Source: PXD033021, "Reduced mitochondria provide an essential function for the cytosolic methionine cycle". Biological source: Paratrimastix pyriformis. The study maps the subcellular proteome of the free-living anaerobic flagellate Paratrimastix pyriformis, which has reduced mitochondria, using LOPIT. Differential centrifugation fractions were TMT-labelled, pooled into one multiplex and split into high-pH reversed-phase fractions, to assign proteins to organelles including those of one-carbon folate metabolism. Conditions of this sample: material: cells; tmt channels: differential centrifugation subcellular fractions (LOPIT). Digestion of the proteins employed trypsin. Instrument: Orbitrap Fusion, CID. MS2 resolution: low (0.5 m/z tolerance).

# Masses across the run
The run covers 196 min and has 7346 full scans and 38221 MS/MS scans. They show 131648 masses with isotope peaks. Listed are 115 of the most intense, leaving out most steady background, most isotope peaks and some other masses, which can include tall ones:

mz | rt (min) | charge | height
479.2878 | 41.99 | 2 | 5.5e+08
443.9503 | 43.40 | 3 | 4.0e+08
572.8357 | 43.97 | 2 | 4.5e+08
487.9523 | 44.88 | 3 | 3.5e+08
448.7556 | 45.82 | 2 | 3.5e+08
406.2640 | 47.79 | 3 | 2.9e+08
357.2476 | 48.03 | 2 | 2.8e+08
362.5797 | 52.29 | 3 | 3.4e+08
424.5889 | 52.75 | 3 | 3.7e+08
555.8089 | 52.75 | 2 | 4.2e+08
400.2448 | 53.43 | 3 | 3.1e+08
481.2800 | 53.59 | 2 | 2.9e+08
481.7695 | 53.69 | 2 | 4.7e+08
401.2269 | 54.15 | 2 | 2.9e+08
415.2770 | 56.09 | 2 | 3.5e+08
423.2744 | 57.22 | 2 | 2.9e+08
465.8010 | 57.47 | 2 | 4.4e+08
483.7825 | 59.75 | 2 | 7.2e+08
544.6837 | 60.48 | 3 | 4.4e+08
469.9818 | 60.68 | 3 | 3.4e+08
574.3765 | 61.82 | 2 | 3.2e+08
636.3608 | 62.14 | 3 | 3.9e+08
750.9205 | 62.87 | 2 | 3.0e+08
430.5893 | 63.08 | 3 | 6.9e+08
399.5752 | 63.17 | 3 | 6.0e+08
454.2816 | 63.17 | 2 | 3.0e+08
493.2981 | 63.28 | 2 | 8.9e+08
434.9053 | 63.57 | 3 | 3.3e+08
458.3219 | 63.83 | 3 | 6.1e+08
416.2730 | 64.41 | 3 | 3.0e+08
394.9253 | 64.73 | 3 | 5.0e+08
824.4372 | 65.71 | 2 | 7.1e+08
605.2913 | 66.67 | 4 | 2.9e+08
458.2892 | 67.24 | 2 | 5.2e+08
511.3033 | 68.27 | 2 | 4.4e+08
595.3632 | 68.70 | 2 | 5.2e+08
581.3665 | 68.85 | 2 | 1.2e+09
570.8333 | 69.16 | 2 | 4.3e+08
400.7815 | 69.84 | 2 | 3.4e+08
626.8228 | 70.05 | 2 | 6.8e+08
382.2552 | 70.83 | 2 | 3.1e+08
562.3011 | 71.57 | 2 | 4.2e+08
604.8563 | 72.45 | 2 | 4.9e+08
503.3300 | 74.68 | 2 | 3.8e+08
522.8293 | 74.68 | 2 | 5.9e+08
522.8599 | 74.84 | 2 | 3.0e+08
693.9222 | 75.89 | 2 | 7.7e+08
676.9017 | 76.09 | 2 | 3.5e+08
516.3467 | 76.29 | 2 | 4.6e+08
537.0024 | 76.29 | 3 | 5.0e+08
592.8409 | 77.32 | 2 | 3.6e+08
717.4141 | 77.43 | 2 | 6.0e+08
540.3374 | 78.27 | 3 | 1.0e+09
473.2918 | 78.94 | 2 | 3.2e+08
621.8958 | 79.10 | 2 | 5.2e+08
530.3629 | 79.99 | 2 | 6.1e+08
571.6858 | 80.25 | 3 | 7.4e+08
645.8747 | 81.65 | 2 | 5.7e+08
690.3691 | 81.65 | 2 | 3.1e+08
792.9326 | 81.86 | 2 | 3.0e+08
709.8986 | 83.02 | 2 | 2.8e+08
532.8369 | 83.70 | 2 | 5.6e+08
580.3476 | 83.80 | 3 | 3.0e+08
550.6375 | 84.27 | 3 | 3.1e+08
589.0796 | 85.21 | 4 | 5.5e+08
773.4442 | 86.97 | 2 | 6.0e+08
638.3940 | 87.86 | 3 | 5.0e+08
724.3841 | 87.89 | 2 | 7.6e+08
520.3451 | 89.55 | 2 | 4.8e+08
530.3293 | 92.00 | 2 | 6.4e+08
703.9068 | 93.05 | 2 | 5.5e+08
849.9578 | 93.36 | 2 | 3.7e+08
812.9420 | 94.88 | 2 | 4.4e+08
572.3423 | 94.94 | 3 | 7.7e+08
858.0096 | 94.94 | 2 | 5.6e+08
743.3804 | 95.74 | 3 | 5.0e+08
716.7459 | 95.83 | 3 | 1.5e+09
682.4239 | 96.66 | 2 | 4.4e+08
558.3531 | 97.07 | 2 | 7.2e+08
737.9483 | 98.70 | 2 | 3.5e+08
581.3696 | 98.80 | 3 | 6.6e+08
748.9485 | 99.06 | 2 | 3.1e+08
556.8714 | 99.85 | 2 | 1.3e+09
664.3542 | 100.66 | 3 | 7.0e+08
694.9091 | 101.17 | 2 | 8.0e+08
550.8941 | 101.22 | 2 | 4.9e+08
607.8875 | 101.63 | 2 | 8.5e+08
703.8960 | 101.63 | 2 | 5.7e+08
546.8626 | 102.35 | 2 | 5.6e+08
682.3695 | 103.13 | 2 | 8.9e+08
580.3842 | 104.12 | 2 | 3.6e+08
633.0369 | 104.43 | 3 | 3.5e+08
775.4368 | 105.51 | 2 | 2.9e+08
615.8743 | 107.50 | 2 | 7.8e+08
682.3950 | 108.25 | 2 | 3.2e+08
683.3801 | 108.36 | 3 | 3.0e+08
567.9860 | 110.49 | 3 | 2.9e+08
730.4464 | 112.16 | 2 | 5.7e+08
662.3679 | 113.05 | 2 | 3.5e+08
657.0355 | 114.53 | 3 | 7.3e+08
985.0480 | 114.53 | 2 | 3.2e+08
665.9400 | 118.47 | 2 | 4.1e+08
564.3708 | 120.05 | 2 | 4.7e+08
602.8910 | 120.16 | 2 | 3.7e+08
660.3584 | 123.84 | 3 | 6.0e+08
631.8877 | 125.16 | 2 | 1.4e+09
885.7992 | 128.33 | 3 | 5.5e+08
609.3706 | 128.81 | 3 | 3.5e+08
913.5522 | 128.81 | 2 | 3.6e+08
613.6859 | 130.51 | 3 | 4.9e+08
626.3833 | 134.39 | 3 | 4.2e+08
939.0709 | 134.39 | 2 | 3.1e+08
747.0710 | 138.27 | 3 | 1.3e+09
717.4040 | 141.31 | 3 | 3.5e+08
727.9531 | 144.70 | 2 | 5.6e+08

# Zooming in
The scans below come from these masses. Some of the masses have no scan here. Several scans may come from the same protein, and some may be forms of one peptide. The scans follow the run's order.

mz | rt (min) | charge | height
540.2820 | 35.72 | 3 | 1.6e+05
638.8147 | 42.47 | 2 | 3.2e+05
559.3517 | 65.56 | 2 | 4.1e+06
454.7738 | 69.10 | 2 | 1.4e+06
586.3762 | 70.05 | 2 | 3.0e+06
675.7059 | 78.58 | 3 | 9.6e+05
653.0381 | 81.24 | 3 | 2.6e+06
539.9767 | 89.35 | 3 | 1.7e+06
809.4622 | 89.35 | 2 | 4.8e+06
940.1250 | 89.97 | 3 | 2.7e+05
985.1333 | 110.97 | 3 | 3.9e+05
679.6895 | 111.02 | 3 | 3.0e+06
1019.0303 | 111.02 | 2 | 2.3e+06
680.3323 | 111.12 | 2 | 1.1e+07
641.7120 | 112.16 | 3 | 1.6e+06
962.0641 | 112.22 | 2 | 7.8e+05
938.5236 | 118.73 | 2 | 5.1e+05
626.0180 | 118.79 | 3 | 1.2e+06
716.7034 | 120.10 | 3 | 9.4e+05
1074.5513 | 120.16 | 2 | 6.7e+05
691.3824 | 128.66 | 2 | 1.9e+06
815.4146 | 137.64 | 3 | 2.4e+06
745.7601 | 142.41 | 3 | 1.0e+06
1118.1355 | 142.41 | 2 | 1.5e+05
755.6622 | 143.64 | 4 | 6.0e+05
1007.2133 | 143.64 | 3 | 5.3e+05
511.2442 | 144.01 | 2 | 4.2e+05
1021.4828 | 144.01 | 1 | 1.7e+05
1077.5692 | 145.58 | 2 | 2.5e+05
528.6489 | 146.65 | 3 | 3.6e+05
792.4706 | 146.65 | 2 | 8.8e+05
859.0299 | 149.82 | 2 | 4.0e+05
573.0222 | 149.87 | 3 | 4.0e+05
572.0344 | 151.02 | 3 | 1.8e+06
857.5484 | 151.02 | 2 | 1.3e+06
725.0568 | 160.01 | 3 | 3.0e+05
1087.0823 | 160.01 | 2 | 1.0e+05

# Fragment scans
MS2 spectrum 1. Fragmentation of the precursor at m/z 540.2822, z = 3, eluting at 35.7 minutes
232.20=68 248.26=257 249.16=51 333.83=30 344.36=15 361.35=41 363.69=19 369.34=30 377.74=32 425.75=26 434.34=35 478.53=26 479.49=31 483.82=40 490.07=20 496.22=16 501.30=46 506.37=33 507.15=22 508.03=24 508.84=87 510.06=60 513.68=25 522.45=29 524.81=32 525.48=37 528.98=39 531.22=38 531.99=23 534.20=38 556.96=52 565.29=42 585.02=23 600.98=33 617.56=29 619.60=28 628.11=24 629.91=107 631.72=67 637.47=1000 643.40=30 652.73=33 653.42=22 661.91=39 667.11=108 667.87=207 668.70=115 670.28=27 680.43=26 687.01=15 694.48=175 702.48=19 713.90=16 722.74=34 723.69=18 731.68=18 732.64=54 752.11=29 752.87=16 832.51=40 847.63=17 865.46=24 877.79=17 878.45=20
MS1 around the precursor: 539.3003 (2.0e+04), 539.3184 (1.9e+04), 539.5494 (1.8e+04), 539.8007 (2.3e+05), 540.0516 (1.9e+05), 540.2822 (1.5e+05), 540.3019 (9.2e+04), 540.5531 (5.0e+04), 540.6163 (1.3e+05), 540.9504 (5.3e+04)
Assignments:
ion	m/z
y2 +GR	232.20
y5 +YEE	653.42
y7 +IV	865.46
b8^2	629.91
b9^2 +E	694.48
Peptide: [TMT6plex]-RHC[Carbamidomethyl]AIVYEEGR
Assignment confidence: 99%
Alternative assignments: none found
From: FHA domain-containing protein (PAPYR_3376, A0ABQ8UMF7)

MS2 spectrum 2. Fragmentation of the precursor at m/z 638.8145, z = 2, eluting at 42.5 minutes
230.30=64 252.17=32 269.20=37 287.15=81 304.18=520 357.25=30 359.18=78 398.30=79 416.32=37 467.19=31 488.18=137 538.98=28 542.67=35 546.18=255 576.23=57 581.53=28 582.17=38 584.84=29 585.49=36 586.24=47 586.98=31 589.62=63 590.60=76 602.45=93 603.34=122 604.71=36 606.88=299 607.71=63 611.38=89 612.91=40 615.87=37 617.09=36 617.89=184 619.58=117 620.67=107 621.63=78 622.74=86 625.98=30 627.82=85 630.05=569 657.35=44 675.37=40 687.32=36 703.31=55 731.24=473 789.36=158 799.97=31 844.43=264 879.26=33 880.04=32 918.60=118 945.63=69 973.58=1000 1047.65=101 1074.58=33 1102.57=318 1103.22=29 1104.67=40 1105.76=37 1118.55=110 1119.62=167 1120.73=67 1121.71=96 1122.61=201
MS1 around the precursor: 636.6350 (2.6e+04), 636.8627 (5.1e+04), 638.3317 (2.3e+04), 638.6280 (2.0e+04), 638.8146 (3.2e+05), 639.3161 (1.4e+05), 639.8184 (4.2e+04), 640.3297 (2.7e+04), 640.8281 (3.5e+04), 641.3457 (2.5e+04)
Assignments:
ion	m/z
y2 +ER	304.18
y4 +IE	546.18
y5 +E	675.37
y6 +N	789.36
y7 +E	918.60
b1 +[TMT6plex]-E	359.18
b2 +E	488.18
b3 +N	602.45
b4 +E	731.24
b5 +I	844.43
b6 +E	973.58
b7 +E	1102.57
y2-NH3	287.15
y5-H2O	657.35
a4	703.31
p-H2O^2	630.05
Peptide: [TMT6plex]-EENEIEER
Assignment confidence: 98%
Alternative assignments: none found
From: Cation/H+ exchanger protein 1 (PAPYR_9702, A0ABQ8U7P9)

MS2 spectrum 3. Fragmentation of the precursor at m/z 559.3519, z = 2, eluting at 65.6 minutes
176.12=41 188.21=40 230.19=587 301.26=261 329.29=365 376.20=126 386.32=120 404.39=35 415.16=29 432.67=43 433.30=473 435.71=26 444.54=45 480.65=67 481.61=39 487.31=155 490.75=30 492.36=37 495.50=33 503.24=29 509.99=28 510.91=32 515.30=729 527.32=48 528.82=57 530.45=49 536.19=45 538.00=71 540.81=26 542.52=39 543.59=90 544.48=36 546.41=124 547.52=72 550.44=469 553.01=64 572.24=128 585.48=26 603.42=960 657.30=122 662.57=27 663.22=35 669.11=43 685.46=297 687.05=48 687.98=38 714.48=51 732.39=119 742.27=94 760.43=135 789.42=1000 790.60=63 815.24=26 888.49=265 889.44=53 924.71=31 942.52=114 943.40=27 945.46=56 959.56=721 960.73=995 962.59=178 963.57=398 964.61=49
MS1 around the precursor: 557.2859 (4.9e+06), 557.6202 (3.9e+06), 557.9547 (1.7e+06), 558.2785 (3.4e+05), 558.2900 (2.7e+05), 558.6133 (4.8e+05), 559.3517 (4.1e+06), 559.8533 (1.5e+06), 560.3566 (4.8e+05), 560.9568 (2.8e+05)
Assignments:
ion	m/z
y1 +K[TMT6plex]	376.20
y2 +G	433.30
y3 +I	546.41
y4 +G	603.42
y5 +E	732.39
y6 +G	789.42
b1 +[TMT6plex]-V	329.29
b2 +G	386.32
b3 +E	515.30
b4 +G	572.24
b5 +I	685.46
b6 +G	742.27
a1	301.26
a3	487.31
p-H2O^2	550.44
y6+i	790.60
Peptide: [TMT6plex]-VGEGIGK[TMT6plex]
Assignment confidence: 99%
Alternative assignments: none found
From: Ion-transporting P-type ATPase (PAPYR_5948, A0ABQ8UIY2)

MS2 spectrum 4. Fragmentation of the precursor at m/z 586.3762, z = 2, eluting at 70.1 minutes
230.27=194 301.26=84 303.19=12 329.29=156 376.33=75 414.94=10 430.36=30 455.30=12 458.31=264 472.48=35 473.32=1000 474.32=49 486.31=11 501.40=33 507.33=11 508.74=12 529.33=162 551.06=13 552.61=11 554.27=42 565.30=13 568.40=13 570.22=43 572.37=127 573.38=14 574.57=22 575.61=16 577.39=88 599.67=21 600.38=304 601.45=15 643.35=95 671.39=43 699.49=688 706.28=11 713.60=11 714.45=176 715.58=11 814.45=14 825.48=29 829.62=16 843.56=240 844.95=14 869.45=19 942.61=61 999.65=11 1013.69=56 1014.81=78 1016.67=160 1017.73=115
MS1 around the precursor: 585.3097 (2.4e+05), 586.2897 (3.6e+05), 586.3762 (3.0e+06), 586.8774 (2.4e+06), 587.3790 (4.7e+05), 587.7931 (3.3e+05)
Assignments:
ion	m/z
y1 +K[TMT6plex]	376.33
y2 +P	473.32
y3 +V	572.37
y4 +A	643.35
y5 +A	714.45
y6 +E	843.56
b1 +[TMT6plex]-V	329.29
b2 +E	458.31
b3 +A	529.33
b4 +A	600.38
b5 +V	699.49
y6-H2O	825.48
a1	301.26
a2	430.36
a3	501.40
a5	671.39
p-H2O^2	577.39
y2+i	474.32
y3+i	573.38
b4+i	601.45
y5+i	715.58
Peptide: [TMT6plex]-VEAAVPK[TMT6plex]
Assignment confidence: 99%
Alternative assignments: none found
From: FHA domain-containing protein (PAPYR_3376, A0ABQ8UMF7)

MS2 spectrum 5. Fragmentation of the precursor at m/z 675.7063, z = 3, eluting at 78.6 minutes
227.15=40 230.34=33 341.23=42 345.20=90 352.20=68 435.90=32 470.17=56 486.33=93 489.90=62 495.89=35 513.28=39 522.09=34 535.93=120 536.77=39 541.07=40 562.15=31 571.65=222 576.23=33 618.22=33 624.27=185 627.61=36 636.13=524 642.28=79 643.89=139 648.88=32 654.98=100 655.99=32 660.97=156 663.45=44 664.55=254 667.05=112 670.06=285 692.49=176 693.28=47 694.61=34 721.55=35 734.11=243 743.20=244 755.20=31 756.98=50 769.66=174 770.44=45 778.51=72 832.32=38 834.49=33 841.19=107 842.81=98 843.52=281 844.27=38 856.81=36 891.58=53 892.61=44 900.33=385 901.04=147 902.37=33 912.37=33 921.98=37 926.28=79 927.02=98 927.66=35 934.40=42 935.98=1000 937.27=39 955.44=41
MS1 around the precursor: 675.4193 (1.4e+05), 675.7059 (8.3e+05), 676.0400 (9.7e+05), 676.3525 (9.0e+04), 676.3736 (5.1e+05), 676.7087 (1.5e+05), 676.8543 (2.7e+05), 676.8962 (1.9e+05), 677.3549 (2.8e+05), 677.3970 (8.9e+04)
Assignments:
ion	m/z
y2 +AH	227.15
y3 +N	341.23
y4 +E	470.17
y6 +TA	642.28
y9 +AEL	955.44
y14^2	841.19
b1 +[TMT6plex]-D	345.20
b5^2	486.33
b6^2 +V	535.93
b7^2 +A	571.65
b8^2 +E	636.13
b9^2 +L	692.49
b10^2 +T	743.20
b11^2 +A	778.51
b12^2 +E	842.81
b13^2 +N	900.33
b14^2 +A	935.98
y6-H2O	624.27
b10-H2O^2	734.11
b11-H2O^2	769.66
p-H2O^3	670.06
Peptide: [TMT6plex]-DK[TMT6plex]PATVAELTAENAH
Assignment confidence: 99%
Alternative assignments: none found
From: Cation/H+ exchanger protein 1 (PAPYR_9702, A0ABQ8U7P9)

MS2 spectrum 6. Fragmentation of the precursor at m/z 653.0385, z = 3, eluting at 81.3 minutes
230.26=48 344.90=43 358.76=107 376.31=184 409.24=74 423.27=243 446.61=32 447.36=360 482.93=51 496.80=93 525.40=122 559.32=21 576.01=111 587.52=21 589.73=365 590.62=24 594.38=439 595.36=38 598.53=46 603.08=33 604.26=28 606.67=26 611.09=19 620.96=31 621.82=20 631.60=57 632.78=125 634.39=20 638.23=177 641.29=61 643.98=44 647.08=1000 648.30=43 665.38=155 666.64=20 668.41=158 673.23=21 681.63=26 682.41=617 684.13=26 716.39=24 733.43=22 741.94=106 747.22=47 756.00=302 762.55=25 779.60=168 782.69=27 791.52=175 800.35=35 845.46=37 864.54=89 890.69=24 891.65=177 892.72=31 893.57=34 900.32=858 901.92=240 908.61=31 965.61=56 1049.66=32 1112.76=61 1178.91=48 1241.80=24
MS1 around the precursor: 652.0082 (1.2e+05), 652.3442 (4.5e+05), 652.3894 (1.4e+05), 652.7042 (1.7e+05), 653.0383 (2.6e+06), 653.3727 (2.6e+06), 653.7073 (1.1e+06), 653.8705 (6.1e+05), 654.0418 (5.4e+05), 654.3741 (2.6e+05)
Assignments:
ion	m/z
y1 +K[TMT6plex]	376.31
y2 +A	447.36
y3 +F	594.38
y4 +A	665.38
y5 +N	779.60
y6 +E	908.61
y7 +G	965.61
y8 +F	1112.76
y9 +E	1241.80
b1 +[TMT6plex]-K[TMT6plex]	587.52
b2 +E	716.39
b2^2	358.76
b3 +E	845.46
b3^2	423.27
b4^2 +F	496.80
b5 +G	1049.66
b5^2	525.40
b6^2 +E	589.73
b8^2 +NA	682.41
b9^2 +F	756.00
b10^2 +A	791.52
b7-H2O^2 or b7-NH3^2	638.23
y3+i	595.36
Peptide: [TMT6plex]-K[TMT6plex]EEFGENAFAK[TMT6plex]
Assignment confidence: 99%
Alternative assignments: none found
From: Ion-transporting P-type ATPase (PAPYR_5948, A0ABQ8UIY2)

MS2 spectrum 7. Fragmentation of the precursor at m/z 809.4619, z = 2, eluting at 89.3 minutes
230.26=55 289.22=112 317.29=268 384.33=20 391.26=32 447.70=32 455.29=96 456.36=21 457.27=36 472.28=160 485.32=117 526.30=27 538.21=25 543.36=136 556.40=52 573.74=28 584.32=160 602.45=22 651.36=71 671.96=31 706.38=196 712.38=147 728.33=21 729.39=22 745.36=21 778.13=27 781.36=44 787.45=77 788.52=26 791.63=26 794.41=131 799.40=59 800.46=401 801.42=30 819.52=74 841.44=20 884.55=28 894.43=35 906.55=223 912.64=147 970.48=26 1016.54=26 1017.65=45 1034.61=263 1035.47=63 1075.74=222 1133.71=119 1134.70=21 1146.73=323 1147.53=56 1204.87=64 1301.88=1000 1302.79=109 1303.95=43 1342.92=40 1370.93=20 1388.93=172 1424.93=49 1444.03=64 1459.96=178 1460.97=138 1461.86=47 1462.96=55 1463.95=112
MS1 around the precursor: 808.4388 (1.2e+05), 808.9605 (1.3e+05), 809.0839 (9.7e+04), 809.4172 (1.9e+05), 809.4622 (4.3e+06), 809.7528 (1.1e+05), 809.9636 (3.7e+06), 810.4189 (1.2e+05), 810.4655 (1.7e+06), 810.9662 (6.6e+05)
Assignments:
ion	m/z
y4	472.28
y5 +A	543.36
y6 +Y	706.38
y7 +L	819.52
y8 +S	906.55
y9 +Q	1034.61
y10 +V	1133.71
y12 +PA	1301.88
y12^2	651.36
b1 +[TMT6plex]-S	317.29
b3 +PA	485.32
b4 +V	584.32
b5 +Q	712.38
b6 +S	799.40
b7 +L	912.64
b8 +Y	1075.74
b9 +A	1146.73
b11 +PV	1342.92
y4-NH3	455.29
y5-NH3	526.30
y9-H2O	1016.54
y9-NH3	1017.65
a1	289.22
a3	457.27
a4	556.40
a7	884.55
p-H2O^2	800.46
y4-NH3+i	456.36
y9+i	1035.47
y10+i	1134.70
b9+i	1147.53
y12+i	1302.79
Peptide: [TMT6plex]-SPAVQSLYAPVTR
Assignment confidence: 99%
Alternative assignments: none found
From: Cation/H+ exchanger protein 1 (PAPYR_9702, A0ABQ8U7P9)

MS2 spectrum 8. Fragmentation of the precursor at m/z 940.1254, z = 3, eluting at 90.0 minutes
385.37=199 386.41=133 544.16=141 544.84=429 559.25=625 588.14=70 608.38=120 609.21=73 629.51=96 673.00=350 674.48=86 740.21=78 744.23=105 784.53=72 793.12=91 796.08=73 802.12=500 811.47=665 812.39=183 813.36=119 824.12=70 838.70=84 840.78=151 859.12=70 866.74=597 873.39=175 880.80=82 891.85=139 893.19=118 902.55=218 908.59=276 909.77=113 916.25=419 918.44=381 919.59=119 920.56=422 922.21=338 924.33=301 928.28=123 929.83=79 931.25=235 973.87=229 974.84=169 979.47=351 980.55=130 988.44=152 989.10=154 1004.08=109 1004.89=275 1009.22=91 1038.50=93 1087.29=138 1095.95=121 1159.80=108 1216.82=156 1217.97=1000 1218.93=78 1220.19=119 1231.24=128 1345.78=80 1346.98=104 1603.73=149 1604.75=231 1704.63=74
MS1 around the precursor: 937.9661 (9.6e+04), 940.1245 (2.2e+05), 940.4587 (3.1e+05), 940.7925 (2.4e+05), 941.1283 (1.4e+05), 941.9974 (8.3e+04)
Assignments:
ion	m/z
y3 +PLR	385.37
y5 +ED	629.51
y6 +D	744.23
y7 +E	873.39
y8 +D	988.44
y11 +EEV	1345.78
y13 +EE	1603.73
y15^2 +HV	920.56
y17^2 +PA	1004.89
b7	811.47
b8 +P	908.59
b9 +A	979.47
b10^2 +H	559.25
b12^2 +VE	673.00
b14^2 +EE	802.12
b15^2 +E	866.74
b16^2 +V	916.25
b17^2 +D	973.87
b18^2 +E	1038.50
b19^2 +D	1095.95
b21^2 +ED	1217.97
b14-H2O^2	793.12
b4 or y9^2	544.16
b7+i	812.39
b8+i	909.77
b9+i	980.55
Peptide: [TMT6plex]-AATAPVAPAHVEEEEVDEDEDPLR
Assignment confidence: 99%
Alternative assignments: none found
From: Ion-transporting P-type ATPase (PAPYR_5948, A0ABQ8UIY2)

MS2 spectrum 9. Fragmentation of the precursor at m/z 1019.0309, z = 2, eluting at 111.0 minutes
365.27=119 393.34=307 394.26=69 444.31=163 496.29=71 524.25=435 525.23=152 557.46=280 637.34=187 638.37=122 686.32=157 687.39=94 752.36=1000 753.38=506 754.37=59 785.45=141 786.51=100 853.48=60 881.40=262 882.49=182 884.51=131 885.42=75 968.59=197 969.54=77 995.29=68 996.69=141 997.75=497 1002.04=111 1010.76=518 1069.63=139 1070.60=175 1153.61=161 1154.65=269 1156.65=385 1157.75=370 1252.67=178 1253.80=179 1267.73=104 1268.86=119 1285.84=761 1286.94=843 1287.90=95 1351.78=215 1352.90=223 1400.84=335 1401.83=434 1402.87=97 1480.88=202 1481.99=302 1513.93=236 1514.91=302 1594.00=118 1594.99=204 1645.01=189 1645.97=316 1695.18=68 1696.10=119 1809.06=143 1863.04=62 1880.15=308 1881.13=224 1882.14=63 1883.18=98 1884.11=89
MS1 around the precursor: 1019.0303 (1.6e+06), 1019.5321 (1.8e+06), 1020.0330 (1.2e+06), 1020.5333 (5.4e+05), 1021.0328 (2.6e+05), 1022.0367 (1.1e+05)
Assignments:
ion	m/z
y4	444.31
y5 +I	557.46
y6 +E	686.32
y7 +V	785.45
y8 +V	884.51
y10 +GQ	1069.63
y11 +S	1156.65
y12 +E	1285.84
y13 +D	1400.84
y14 +I	1513.93
y15 +M	1645.01
b1 +[TMT6plex]-Y	393.34
b2 +M	524.25
b3 +I	637.34
b4 +D	752.36
b5 +E	881.40
b6 +S	968.59
b8 +GQ	1153.61
b9 +V	1252.67
b10 +V	1351.78
b11 +E	1480.88
b12 +I	1594.00
b13 +T	1695.18
b15 +PA	1863.04
y12-H2O	1267.73
y12-NH3	1268.86
a1	365.27
a2	496.29
a5	853.48
b1+i	394.26
b2+i	525.23
b4+i	753.38
b5+i	882.49
y8+i	885.42
b6+i	969.54
b10+i	1352.90
Peptide: [TMT6plex]-YMIDESGQVVEITPAR
Assignment confidence: 99%
Alternative assignments: none found
From: Ion-transporting P-type ATPase (PAPYR_5948, A0ABQ8UIY2)

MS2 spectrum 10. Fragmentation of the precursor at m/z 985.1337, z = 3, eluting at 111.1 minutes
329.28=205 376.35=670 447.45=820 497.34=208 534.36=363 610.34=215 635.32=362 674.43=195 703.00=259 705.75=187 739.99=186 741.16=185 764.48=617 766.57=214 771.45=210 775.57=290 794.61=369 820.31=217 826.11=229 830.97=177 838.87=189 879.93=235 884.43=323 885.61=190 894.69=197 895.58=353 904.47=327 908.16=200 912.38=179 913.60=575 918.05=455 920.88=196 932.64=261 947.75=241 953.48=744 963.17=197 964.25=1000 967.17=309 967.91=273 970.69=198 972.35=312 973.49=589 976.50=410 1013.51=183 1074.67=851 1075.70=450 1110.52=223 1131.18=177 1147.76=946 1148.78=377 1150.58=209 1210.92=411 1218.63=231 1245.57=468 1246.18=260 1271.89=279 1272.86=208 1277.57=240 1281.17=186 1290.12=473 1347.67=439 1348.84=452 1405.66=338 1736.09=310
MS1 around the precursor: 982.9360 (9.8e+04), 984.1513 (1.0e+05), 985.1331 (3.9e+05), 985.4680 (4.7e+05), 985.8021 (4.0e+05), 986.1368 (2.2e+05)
Assignments:
ion	m/z
y1 +K[TMT6plex]	376.35
y2 +A	447.45
y3 +S	534.36
y4 +T	635.32
y5 +E	764.48
y7 +YM[Oxidation]	1074.67
y10^2 +GC[Carbamidomethyl]I	703.00
b1 +[TMT6plex]-V	329.28
b3 +PA	497.34
b7	913.60
b9 +AY	1147.76
b10 +A	1218.63
b13^2 +EDS	775.57
b20^2	1210.92
b11^2 or y9^2	674.43
b6-H2O or b13-H2O^2	766.57
y9 or b11	1347.67
y7+i	1075.70
b9+i	1148.78
Peptide: [TMT6plex]-VPASEAEAYAEDSGC[Carbamidomethyl]IYM[Oxidation]ETSAK[TMT6plex]
Assignment confidence: 99%
Alternative assignments: none found
From: Ras-related protein Rab-5C (PAPYR_1535, A0ABQ8UWB4)

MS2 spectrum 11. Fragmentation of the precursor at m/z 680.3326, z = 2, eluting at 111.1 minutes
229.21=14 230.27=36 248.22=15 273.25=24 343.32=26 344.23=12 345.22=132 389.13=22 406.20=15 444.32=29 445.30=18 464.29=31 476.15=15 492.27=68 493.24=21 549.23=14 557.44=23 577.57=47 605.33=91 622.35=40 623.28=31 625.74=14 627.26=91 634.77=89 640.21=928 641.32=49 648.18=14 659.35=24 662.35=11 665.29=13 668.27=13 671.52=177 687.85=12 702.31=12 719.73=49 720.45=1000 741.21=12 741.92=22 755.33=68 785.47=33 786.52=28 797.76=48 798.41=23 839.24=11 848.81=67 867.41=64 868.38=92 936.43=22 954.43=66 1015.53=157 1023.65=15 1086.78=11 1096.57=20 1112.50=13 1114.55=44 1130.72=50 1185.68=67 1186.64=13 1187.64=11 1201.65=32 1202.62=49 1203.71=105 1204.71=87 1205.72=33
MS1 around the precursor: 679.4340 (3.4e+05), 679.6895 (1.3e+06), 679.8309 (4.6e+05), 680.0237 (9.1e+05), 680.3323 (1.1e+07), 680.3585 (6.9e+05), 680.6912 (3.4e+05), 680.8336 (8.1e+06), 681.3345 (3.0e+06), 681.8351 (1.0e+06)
Assignments:
ion	m/z
y3 +C[Carbamidomethyl]AR	406.20
y5 +FS	640.21
y6 +D	755.33
y7 +L	868.38
y8 +F	1015.53
b1 +[TMT6plex]-D	345.22
b2 +F	492.27
b3 +L	605.33
b4 +D	720.45
b5 +F	867.41
b6 +S	954.43
b7 +C[Carbamidomethyl]	1114.55
b8 +A	1185.68
y3-NH3	389.13
y5-H2O	622.35
b6-H2O	936.43
a2	464.29
p-H2O^2	671.52
y5+i	641.32
b8+i	1186.64
Peptide: [TMT6plex]-DFLDFSC[Carbamidomethyl]AR
Assignment confidence: 99%
Alternative assignments: none found
From: StAR-related lipid transfer protein (PAPYR_10573, A0ABQ8U8C8)

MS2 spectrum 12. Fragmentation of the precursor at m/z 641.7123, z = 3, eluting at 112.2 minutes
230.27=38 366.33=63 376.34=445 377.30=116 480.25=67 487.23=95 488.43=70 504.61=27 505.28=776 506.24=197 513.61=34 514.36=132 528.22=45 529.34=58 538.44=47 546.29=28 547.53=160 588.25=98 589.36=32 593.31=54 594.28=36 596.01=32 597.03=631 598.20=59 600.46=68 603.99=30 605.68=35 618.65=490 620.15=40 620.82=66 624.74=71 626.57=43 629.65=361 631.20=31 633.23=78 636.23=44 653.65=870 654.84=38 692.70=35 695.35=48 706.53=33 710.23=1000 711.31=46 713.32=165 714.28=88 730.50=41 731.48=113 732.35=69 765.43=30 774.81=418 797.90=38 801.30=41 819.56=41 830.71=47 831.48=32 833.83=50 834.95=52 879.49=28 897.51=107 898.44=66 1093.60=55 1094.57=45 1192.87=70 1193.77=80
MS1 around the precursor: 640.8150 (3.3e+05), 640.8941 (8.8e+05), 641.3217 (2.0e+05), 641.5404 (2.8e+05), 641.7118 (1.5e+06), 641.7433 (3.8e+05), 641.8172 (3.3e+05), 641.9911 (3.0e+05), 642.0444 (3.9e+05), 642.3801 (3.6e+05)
Assignments:
ion	m/z
y1 +K[TMT6plex]	376.34
y2 +E	505.28
y3 +L	618.65
y4 +I	731.48
y5 +V	830.71
b2 +[TMT6plex]-QE	487.23
b4 +PE	713.32
b6 +PS	897.51
b8 +PV	1093.60
b8^2	547.53
b9^2 +V	597.03
b10^2 +I	653.65
b11^2 +L	710.23
b12^2 +E	774.81
y3-H2O	600.46
y9-NH3	1193.77
b4-H2O	695.35
b6-H2O	879.49
b9-H2O^2 or b9-NH3^2	588.25
y1+i	377.30
y2+i	506.24
b4+i	714.28
y4+i	732.35
b6+i	898.44
b8+i	1094.57
Peptide: [TMT6plex]-QEPEPSPVVILEK[TMT6plex]
Assignment confidence: 99%
Alternative assignments: none found
From: Ras-related protein Rab-5C (PAPYR_1535, A0ABQ8UWB4)

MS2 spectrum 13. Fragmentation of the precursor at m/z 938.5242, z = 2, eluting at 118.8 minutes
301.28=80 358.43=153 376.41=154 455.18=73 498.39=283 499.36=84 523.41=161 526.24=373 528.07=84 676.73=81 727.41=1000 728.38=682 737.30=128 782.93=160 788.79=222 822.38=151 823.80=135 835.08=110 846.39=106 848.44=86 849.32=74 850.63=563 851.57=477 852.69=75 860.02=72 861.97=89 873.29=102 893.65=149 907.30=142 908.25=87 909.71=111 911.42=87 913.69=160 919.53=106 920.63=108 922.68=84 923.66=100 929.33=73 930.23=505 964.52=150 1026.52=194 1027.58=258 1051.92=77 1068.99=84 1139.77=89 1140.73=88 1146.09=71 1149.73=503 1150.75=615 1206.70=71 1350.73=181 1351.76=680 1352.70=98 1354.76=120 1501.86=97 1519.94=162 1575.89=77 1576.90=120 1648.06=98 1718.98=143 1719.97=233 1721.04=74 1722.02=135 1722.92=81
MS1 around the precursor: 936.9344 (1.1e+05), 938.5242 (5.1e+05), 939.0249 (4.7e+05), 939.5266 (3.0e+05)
Assignments:
ion	m/z
y1 +K[TMT6plex]	376.41
y2 +F	523.41
y4 +GF	727.41
y7 +SPD	1026.52
y8 +L	1139.77
y10 +PN	1350.73
y13 +GPA	1575.89
y13^2	788.79
b1 +[TMT6plex]-A	301.28
b2 +G	358.43
b3 +P	455.18
b4 +A	526.24
b6 +PN	737.30
b7 +L	850.63
b10 +SPD	1149.73
b11 +G	1206.70
y6-NH3	922.68
y12-NH3	1501.86
b8-H2O	919.53
b8-NH3	920.63
a4	498.39
Peptide: [TMT6plex]-AGPAPNLSPDGFFK[TMT6plex]
Assignment confidence: 99%
Alternative assignments: none found
From: Ion-transporting P-type ATPase (PAPYR_5948, A0ABQ8UIY2)

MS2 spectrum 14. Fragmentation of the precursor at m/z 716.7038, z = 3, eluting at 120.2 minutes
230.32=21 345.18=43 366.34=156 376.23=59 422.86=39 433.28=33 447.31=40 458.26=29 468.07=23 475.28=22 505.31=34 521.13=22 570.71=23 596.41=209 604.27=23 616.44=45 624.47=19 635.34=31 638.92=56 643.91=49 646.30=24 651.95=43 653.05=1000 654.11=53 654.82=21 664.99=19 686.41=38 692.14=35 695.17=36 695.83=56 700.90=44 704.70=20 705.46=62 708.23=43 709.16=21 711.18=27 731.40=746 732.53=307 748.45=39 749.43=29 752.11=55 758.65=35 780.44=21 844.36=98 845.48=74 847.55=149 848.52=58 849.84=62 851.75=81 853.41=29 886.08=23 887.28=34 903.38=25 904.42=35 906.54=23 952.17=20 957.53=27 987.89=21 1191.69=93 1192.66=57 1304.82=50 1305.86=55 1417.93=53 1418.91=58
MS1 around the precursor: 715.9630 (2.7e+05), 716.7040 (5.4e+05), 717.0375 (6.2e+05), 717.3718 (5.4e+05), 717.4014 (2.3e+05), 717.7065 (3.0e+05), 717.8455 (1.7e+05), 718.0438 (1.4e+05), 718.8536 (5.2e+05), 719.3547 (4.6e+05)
Assignments:
ion	m/z
y3 +VAR	345.18
y4 +C[Carbamidomethyl]	505.31
y6 +PE	731.40
y6^2	366.34
y7 +L	844.36
y7^2	422.86
y8 +L	957.53
b3 +[TMT6plex]-QYN	635.34
b4 +L	748.45
b5 +V	847.55
b9	1191.69
b9^2	596.41
b10 +L	1304.82
b10^2	653.05
b11 +L	1417.93
y5-H2O	616.44
y6+i	732.53
b5+i	848.52
b9+i	1192.66
b11+i	1418.91
Peptide: [TMT6plex]-QYNLVGGDDLLPEC[Carbamidomethyl]VAR
Assignment confidence: 99%
Alternative assignments: none found
From: Beta-lactamase (PAPYR_4976, A0ABQ8UL67)

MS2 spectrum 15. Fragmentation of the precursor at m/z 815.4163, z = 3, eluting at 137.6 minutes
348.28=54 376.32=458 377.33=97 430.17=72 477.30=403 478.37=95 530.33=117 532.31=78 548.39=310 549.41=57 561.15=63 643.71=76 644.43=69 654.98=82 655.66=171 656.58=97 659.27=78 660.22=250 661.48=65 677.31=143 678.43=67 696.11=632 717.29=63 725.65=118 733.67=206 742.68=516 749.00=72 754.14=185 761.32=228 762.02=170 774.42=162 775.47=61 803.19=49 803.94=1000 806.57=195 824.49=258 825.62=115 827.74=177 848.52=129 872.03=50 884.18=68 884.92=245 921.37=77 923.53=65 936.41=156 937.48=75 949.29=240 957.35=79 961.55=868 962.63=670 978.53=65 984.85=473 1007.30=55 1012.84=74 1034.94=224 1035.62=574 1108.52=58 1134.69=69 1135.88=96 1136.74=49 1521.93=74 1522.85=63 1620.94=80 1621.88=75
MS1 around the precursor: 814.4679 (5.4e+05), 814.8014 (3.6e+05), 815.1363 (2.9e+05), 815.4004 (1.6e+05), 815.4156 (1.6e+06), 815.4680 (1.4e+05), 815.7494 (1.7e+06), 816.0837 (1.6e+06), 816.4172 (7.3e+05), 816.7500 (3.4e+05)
Assignments:
ion	m/z
y1 +K[TMT6plex]	376.32
y2 +T	477.30
y3 +A	548.39
y4 +E	677.31
y5 +F	824.49
y6 +V	923.53
y11^2	742.68
b5	717.29
b6 +M	848.52
b7 +L	961.55
b11^2	696.11
b12^2 +M	761.32
b14^2 +VF	884.92
b15^2 +E	949.29
b16^2 +A	984.85
b17^2 +T	1034.94
y3-H2O	530.33
y5-H2O	806.57
y1+i	377.33
y2+i	478.37
y3+i	549.41
y4+i	678.43
y5+i	825.62
b7+i	962.63
Peptide: [TMT6plex]-LTTGDMLPC[Carbamidomethyl]DGMVFEATK[TMT6plex]
Assignment confidence: 99%
Alternative assignments: none found
From: Ion-transporting P-type ATPase (PAPYR_5948, A0ABQ8UIY2)

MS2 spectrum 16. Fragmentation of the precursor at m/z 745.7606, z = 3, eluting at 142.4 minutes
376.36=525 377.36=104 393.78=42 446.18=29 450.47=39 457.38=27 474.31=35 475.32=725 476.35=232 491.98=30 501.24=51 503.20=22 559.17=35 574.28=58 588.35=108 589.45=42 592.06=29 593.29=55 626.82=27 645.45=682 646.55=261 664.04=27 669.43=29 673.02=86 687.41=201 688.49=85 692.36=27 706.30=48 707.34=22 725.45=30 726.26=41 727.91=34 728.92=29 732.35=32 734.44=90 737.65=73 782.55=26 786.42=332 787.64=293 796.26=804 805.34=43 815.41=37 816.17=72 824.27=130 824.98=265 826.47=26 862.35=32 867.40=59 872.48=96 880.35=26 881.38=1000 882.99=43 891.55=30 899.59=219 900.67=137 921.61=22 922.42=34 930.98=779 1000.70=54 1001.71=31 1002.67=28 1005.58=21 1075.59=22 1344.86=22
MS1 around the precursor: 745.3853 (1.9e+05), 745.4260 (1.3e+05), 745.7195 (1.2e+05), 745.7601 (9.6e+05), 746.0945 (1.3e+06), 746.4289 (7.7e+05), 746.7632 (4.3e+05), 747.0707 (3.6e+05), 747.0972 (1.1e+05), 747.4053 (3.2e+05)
Assignments:
ion	m/z
y1 +K[TMT6plex]	376.36
y2 +V	475.32
y3 +I	588.35
y4 +G	645.45
y6 +FV	891.55
y7 +N	1005.58
y11^2	725.45
b3 +[TMT6plex]-DAS	503.20
b4 +A	574.28
b5 +I	687.41
b6 +V	786.42
b7 +L	899.59
b8 +T	1000.70
b11^2 +DDN	673.02
b13^2 +FV	796.26
b14^2 +G	824.27
b15^2 +I	881.38
b16^2 +V	930.98
y2-H2O	457.38
b14-H2O^2	815.41
y1+i	377.36
y2+i	476.35
y3+i	589.45
y4+i	646.55
b5+i	688.49
b7+i	900.67
b8+i	1001.71
Peptide: [TMT6plex]-DASAIVLTDDNFVGIVK[TMT6plex]
Assignment confidence: 99%
Alternative assignments: none found
From: Ion-transporting P-type ATPase (PAPYR_5948, A0ABQ8UIY2)

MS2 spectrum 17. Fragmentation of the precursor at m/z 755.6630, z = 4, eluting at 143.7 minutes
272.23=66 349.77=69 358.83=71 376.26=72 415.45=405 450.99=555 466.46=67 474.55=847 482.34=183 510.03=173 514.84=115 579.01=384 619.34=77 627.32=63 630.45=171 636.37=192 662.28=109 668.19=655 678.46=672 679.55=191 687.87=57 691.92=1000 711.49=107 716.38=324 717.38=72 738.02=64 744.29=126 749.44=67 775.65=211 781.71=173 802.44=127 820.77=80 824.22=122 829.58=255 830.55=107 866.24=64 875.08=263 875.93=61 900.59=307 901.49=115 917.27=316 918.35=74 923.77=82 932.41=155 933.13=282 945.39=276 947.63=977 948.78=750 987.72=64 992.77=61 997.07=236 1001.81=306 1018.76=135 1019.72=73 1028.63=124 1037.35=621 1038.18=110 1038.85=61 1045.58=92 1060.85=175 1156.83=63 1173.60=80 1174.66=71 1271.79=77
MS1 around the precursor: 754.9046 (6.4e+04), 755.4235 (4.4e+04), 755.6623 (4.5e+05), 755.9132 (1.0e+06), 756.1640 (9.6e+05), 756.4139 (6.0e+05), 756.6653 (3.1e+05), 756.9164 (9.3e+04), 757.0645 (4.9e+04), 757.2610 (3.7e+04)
Assignments:
ion	m/z
y2 +PR	272.23
y4 +PL	482.34
y6 +PV	678.46
y7 +A	749.44
y9 +PT	947.63
y9^2	474.55
y10 +A	1018.76
y10^2	510.03
y17^2	875.08
y18^2 +D	932.41
y20^2 +QQ	1060.85
b6	716.38
b7 +L	829.58
b7^2	415.45
b8 +A	900.59
b8^2	450.99
b9 +Q	1028.63
b9^2	514.84
b10 +Q	1156.83
b10^2	579.01
b11 +D	1271.79
b11^2	636.37
b14^2 +PFM	824.22
b17^2 +QGG	945.39
b18^2 +L	1001.81
b19^2 +A	1037.35
y18-H2O^2	923.77
y19-H2O^2	987.72
b5-H2O	627.32
b18-H2O^2	992.77
y6+i	679.55
b6+i	717.38
b7+i	830.55
b8+i	901.49
y9+i	948.78
y10+i	1019.72
Peptide: [TMT6plex]-AATATALAQQDPFMQGGLAPTAPVPLPR
Assignment confidence: 90%
Alternative assignments: none found
From: FHA domain-containing protein (PAPYR_3376, A0ABQ8UMF7)

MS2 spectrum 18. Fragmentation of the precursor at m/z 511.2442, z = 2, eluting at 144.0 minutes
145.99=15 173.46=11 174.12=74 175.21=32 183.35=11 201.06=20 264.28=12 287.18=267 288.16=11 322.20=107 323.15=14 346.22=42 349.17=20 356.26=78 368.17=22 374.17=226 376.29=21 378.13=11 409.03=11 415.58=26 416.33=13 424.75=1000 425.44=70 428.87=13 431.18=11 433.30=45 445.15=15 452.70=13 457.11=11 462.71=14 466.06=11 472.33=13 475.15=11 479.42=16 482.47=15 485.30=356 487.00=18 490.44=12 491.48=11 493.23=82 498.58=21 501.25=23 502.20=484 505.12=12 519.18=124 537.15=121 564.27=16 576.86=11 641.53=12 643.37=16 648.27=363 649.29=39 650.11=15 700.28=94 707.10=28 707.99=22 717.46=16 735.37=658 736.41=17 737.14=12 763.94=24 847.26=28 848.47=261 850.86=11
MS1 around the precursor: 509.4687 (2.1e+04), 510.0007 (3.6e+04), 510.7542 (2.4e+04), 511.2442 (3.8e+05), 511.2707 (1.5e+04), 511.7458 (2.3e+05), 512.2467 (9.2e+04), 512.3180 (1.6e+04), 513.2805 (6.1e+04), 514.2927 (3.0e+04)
Assignments:
ion	m/z
y2 +FR	322.20
y3 +Y	485.30
y4 +Y	648.27
y5 +S	735.37
y5^2	368.17
y6 +L	848.47
y6^2	424.75
b1 +[Acetyl]-M	174.12
b2 +L	287.18
b3 +S	374.17
b4 +Y	537.15
b5 +Y	700.28
b6 +F	847.26
b3-H2O	356.26
b4-H2O	519.18
a3	346.22
p-H2O^2	502.20
y4+i	649.29
y5+i	736.41
Peptide: [Acetyl]-MLSYYFR
Assignment confidence: 99%
Alternative assignments: none found
From: Polymerase nucleotidyl transferase domain-containing protein (PAPYR_3392, A0ABQ8UMG3)

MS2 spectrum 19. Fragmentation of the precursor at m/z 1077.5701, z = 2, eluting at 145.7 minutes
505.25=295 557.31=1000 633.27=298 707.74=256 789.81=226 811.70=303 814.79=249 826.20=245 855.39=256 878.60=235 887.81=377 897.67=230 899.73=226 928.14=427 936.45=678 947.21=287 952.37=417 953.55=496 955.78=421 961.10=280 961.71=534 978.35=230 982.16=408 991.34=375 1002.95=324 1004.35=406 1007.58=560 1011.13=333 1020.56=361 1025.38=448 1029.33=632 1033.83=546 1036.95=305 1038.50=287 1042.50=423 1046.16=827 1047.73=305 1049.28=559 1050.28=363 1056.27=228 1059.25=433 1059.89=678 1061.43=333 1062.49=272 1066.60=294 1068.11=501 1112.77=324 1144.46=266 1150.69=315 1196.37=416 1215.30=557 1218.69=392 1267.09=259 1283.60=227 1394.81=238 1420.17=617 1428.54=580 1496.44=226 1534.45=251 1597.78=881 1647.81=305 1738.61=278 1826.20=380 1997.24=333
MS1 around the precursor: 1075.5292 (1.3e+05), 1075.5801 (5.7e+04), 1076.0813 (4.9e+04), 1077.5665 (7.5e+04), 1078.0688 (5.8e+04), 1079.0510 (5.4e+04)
Assignments:
ion	m/z
y8	936.45
y11 +MTD	1283.60
y15	1597.78
b3 +[TMT6plex]-VLD	557.31
b10	1218.69
y4-NH3	505.25
y11-H2O^2	633.27
Peptide: [TMT6plex]-VLDGSGLMTDEALTAIYR
Assignment confidence: 90%
Alternative assignments: none found
From: F-box domain-containing protein (PAPYR_3665, A0ABQ8UP95)

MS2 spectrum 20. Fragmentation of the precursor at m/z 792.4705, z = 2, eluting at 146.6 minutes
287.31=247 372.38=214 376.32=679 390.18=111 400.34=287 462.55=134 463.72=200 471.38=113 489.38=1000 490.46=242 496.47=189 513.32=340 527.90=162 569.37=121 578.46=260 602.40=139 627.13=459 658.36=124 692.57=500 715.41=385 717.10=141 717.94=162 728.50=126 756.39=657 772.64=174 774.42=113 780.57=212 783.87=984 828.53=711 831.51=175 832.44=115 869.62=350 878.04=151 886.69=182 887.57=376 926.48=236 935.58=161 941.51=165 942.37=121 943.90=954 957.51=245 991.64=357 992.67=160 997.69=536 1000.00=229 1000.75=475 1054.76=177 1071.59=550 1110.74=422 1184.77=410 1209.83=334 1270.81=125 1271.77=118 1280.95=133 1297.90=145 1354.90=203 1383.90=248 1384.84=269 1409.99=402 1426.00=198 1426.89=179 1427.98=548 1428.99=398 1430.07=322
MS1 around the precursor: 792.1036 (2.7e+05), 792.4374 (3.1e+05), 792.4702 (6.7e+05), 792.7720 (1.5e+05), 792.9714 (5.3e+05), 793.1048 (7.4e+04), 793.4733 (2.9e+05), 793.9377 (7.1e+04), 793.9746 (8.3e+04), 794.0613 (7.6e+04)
Assignments:
ion	m/z
y6	658.36
y7 +G	715.41
y8 +L	828.53
y9 +E	957.51
y10 +N	1071.59
y11 +L	1184.77
y12 +L	1297.90
b1 +[TMT6plex]-G	287.31
b2 +L	400.34
b3 +L	513.32
b5 +NE	756.39
b6 +L	869.62
b7 +G	926.48
b8 +A	997.69
b9 +L	1110.74
b10 +V	1209.83
b11 +A	1280.95
b12 +E	1409.99
y5-H2O	569.37
a2	372.38
a5	728.50
p-H2O^2	783.87
Peptide: [TMT6plex]-GLLNELGALVAER
Assignment confidence: 99%
Alternative assignments: none found
From: Alanyl-tRNA editing protein Aarsd1 (PAPYR_916, A0ABQ8UTY7)

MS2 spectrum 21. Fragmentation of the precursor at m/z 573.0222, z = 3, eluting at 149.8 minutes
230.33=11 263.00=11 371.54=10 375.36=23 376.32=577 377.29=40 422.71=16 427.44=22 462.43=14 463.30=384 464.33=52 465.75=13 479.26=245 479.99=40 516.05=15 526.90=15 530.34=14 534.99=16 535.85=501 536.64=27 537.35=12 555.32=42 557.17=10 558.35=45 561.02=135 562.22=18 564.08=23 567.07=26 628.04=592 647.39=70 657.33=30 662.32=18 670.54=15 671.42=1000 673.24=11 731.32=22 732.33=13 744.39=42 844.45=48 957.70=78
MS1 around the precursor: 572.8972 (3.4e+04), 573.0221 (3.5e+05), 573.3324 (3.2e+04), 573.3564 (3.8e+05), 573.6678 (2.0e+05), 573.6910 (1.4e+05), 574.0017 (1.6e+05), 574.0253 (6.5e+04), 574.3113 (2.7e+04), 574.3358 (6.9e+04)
Assignments:
ion	m/z
y1 +K[TMT6plex]	376.32
y2 +S	463.30
y4 +AL	647.39
b5	731.32
b6 +L	844.45
b7 +L	957.70
b7^2	479.26
b8^2 +L	535.85
b10^2 +AL	628.04
b11^2 +S	671.42
y3-H2O	558.35
p-H2O^3	567.07
y1+i	377.29
y2+i	464.33
b5+i	732.33
Peptide: [TMT6plex]-LSDADLLLALSK[TMT6plex]
Assignment confidence: 99%
Alternative assignments: none found
From: F-box domain-containing protein (PAPYR_3665, A0ABQ8UP95)

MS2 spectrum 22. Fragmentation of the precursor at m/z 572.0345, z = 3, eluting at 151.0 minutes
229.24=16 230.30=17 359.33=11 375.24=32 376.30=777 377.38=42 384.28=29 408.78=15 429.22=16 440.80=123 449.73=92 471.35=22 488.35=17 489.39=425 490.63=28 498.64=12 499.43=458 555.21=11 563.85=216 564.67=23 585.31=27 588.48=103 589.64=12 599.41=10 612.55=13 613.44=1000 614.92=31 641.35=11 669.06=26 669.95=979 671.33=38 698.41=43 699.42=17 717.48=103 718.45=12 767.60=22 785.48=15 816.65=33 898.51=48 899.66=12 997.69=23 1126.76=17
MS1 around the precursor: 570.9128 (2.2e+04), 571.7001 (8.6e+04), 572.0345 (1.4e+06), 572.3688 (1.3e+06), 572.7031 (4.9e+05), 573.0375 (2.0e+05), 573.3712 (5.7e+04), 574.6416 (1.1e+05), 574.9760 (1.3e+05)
Assignments:
ion	m/z
y1 +K[TMT6plex]	376.30
y2 +L	489.39
y3 +V	588.48
y4 +E	717.48
y5 +V	816.65
b4	585.31
b5 +I	698.41
b6 +S	785.48
b7 +L	898.51
b7^2	449.73
b8 +V	997.69
b8^2	499.43
b9 +E	1126.76
b9^2	563.85
b10^2 +V	613.44
b11^2 +L	669.95
y2-H2O	471.35
b6-H2O^2	384.28
b7-H2O^2	440.80
y1+i	377.38
y3+i	589.64
b5+i	699.42
y4+i	718.45
b7+i	899.66
Peptide: [TMT6plex]-NAGIISLVEVLK[TMT6plex]
Assignment confidence: 99%
Alternative assignments: none found
From: Uncharacterized protein (PAPYR_5058, A0ABQ8UKQ4)

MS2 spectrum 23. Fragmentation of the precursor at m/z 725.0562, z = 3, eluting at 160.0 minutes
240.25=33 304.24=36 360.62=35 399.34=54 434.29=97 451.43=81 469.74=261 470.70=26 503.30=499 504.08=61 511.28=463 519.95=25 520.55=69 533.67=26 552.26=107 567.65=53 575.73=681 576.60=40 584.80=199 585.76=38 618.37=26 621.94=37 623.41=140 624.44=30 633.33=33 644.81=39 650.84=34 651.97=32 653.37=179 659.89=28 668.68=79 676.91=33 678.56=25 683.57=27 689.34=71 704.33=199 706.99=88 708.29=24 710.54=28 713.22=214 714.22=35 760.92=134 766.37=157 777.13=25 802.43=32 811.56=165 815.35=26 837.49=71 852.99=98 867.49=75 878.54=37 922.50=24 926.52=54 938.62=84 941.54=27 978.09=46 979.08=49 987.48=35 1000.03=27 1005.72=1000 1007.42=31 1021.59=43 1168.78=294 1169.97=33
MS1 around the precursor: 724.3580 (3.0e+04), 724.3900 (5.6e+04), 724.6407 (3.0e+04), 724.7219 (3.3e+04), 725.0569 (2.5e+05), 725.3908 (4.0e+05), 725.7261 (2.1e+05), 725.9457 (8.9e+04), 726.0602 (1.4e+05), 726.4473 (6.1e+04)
Assignments:
ion	m/z
y2 +ER	304.24
y3 +F	451.43
y4 +T	552.26
y5 +T	653.37
y6 +I	766.37
y7 +A	837.49
y9 +PA	1005.72
y9^2	503.30
y11^2 +TE	618.37
b3 +[TMT6plex]-VFF	623.41
b5 +PF	867.49
b6 +A	938.62
b6^2	469.74
b8 +TE	1168.78
b8^2	584.80
b11^2 +PAA	704.33
b12^2 +I	760.92
b13^2 +T	811.56
b16^2 +TFE	1000.03
b7-H2O	1021.59
b8-H2O^2	575.73
b14-H2O^2	852.99
y3-NH3 or b5^2	434.29
b8+i	1169.97
Peptide: [TMT6plex]-VFFPFATEPAAITTFER
Assignment confidence: 99%
Alternative assignments: none found
From: Senescence domain-containing protein (PAPYR_4534, A0ABQ8UQ63)

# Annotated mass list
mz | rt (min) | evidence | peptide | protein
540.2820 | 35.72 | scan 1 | [TMT6plex]-RHC[Carbamidomethyl]AIVYEEGR | FHA domain-containing protein (A0ABQ8UMF7)
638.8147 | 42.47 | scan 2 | [TMT6plex]-EENEIEER | Cation/H+ exchanger protein 1 (A0ABQ8U7P9)
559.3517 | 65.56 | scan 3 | [TMT6plex]-VGEGIGK[TMT6plex] | Ion-transporting P-type ATPase (A0ABQ8UIY2)
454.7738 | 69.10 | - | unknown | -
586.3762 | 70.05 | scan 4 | [TMT6plex]-VEAAVPK[TMT6plex] | FHA domain-containing protein (A0ABQ8UMF7)
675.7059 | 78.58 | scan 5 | [TMT6plex]-DK[TMT6plex]PATVAELTAENAH | Cation/H+ exchanger protein 1 (A0ABQ8U7P9)
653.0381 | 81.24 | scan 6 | [TMT6plex]-K[TMT6plex]EEFGENAFAK[TMT6plex] | Ion-transporting P-type ATPase (A0ABQ8UIY2)
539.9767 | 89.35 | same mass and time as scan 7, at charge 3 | [TMT6plex]-SPAVQSLYAPVTR | Cation/H+ exchanger protein 1 (A0ABQ8U7P9)
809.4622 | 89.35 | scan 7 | [TMT6plex]-SPAVQSLYAPVTR | Cation/H+ exchanger protein 1 (A0ABQ8U7P9)
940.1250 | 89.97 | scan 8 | [TMT6plex]-AATAPVAPAHVEEEEVDEDEDPLR | Ion-transporting P-type ATPase (A0ABQ8UIY2)
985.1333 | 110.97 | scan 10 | [TMT6plex]-VPASEAEAYAEDSGC[Carbamidomethyl]IYM[Oxidation]ETSAK[TMT6plex] | Ras-related protein Rab-5C (A0ABQ8UWB4)
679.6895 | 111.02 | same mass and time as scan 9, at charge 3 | [TMT6plex]-YMIDESGQVVEITPAR | Ion-transporting P-type ATPase (A0ABQ8UIY2)
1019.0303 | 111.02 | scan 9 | [TMT6plex]-YMIDESGQVVEITPAR | Ion-transporting P-type ATPase (A0ABQ8UIY2)
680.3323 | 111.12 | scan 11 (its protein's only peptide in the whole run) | [TMT6plex]-DFLDFSC[Carbamidomethyl]AR | StAR-related lipid transfer protein (A0ABQ8U8C8) (rests on one peptide)
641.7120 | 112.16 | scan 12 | [TMT6plex]-QEPEPSPVVILEK[TMT6plex] | Ras-related protein Rab-5C (A0ABQ8UWB4)
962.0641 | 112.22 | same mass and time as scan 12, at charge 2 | [TMT6plex]-QEPEPSPVVILEK[TMT6plex] | Ras-related protein Rab-5C (A0ABQ8UWB4)
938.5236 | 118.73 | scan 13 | [TMT6plex]-AGPAPNLSPDGFFK[TMT6plex] | Ion-transporting P-type ATPase (A0ABQ8UIY2)
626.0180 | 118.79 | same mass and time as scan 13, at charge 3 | [TMT6plex]-AGPAPNLSPDGFFK[TMT6plex] | Ion-transporting P-type ATPase (A0ABQ8UIY2)
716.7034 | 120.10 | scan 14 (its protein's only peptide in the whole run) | [TMT6plex]-QYNLVGGDDLLPEC[Carbamidomethyl]VAR | Beta-lactamase (A0ABQ8UL67) (rests on one peptide)
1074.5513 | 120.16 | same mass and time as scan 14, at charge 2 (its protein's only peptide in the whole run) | [TMT6plex]-QYNLVGGDDLLPEC[Carbamidomethyl]VAR | Beta-lactamase (A0ABQ8UL67) (rests on one peptide)
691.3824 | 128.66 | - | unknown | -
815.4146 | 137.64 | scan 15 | [TMT6plex]-LTTGDMLPC[Carbamidomethyl]DGMVFEATK[TMT6plex] | Ion-transporting P-type ATPase (A0ABQ8UIY2)
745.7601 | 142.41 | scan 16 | [TMT6plex]-DASAIVLTDDNFVGIVK[TMT6plex] | Ion-transporting P-type ATPase (A0ABQ8UIY2)
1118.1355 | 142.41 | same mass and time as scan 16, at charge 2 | [TMT6plex]-DASAIVLTDDNFVGIVK[TMT6plex] | Ion-transporting P-type ATPase (A0ABQ8UIY2)
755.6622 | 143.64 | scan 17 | [TMT6plex]-AATATALAQQDPFMQGGLAPTAPVPLPR | FHA domain-containing protein (A0ABQ8UMF7)
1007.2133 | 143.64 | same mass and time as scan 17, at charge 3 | [TMT6plex]-AATATALAQQDPFMQGGLAPTAPVPLPR | FHA domain-containing protein (A0ABQ8UMF7)
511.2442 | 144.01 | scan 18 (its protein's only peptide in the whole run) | [Acetyl]-MLSYYFR | Polymerase nucleotidyl transferase domain-containing protein (A0ABQ8UMG3) (rests on one peptide)
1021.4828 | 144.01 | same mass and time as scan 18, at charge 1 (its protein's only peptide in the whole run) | [Acetyl]-MLSYYFR | Polymerase nucleotidyl transferase domain-containing protein (A0ABQ8UMG3) (rests on one peptide)
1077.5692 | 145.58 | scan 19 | [TMT6plex]-VLDGSGLMTDEALTAIYR | F-box domain-containing protein (A0ABQ8UP95)
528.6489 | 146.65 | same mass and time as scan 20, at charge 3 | [TMT6plex]-GLLNELGALVAER | Alanyl-tRNA editing protein Aarsd1 (A0ABQ8UTY7)
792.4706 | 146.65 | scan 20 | [TMT6plex]-GLLNELGALVAER | Alanyl-tRNA editing protein Aarsd1 (A0ABQ8UTY7)
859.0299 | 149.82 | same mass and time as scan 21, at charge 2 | [TMT6plex]-LSDADLLLALSK[TMT6plex] | F-box domain-containing protein (A0ABQ8UP95)
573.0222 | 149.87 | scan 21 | [TMT6plex]-LSDADLLLALSK[TMT6plex] | F-box domain-containing protein (A0ABQ8UP95)
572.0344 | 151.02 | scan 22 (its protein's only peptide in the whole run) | [TMT6plex]-NAGIISLVEVLK[TMT6plex] | Uncharacterized protein (A0ABQ8UKQ4) (rests on one peptide)
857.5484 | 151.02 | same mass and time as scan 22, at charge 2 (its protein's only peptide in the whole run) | [TMT6plex]-NAGIISLVEVLK[TMT6plex] | Uncharacterized protein (A0ABQ8UKQ4) (rests on one peptide)
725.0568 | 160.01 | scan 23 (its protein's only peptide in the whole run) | [TMT6plex]-VFFPFATEPAAITTFER | Senescence domain-containing protein (A0ABQ8UQ63) (rests on one peptide)
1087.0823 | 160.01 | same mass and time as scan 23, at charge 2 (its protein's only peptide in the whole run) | [TMT6plex]-VFFPFATEPAAITTFER | Senescence domain-containing protein (A0ABQ8UQ63) (rests on one peptide)

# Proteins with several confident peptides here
- Scans 1, 4 and 17: 3 peptides of FHA domain-containing protein (PAPYR_3376, A0ABQ8UMF7). These scans cover residues 630-636, 1055-1082 and 1087-1097 of its 1572 residues.
- Scans 2, 5 and 7: 3 peptides of Cation/H+ exchanger protein 1 (PAPYR_9702, A0ABQ8U7P9). These scans cover residues 73-80, 106-118 and 540-554 of its 1745 residues.
- Scans 3, 6, 8, 9, 13, 15 and 16: 7 peptides of Ion-transporting P-type ATPase (PAPYR_5948, A0ABQ8UIY2). These scans cover residues 85-95, 204-221, 252-258, 427-450, 600-615, 691-704 and 849-865 of its 1211 residues.
- Scans 10 and 12: 2 peptides of Ras-related protein Rab-5C (PAPYR_1535, A0ABQ8UWB4). These scans cover residues 129-151 and 170-182 of its 196 residues.
- Scans 19 and 21: 2 peptides of F-box domain-containing protein (PAPYR_3665, A0ABQ8UP95). These scans cover residues 379-390 and 524-541 of its 706 residues.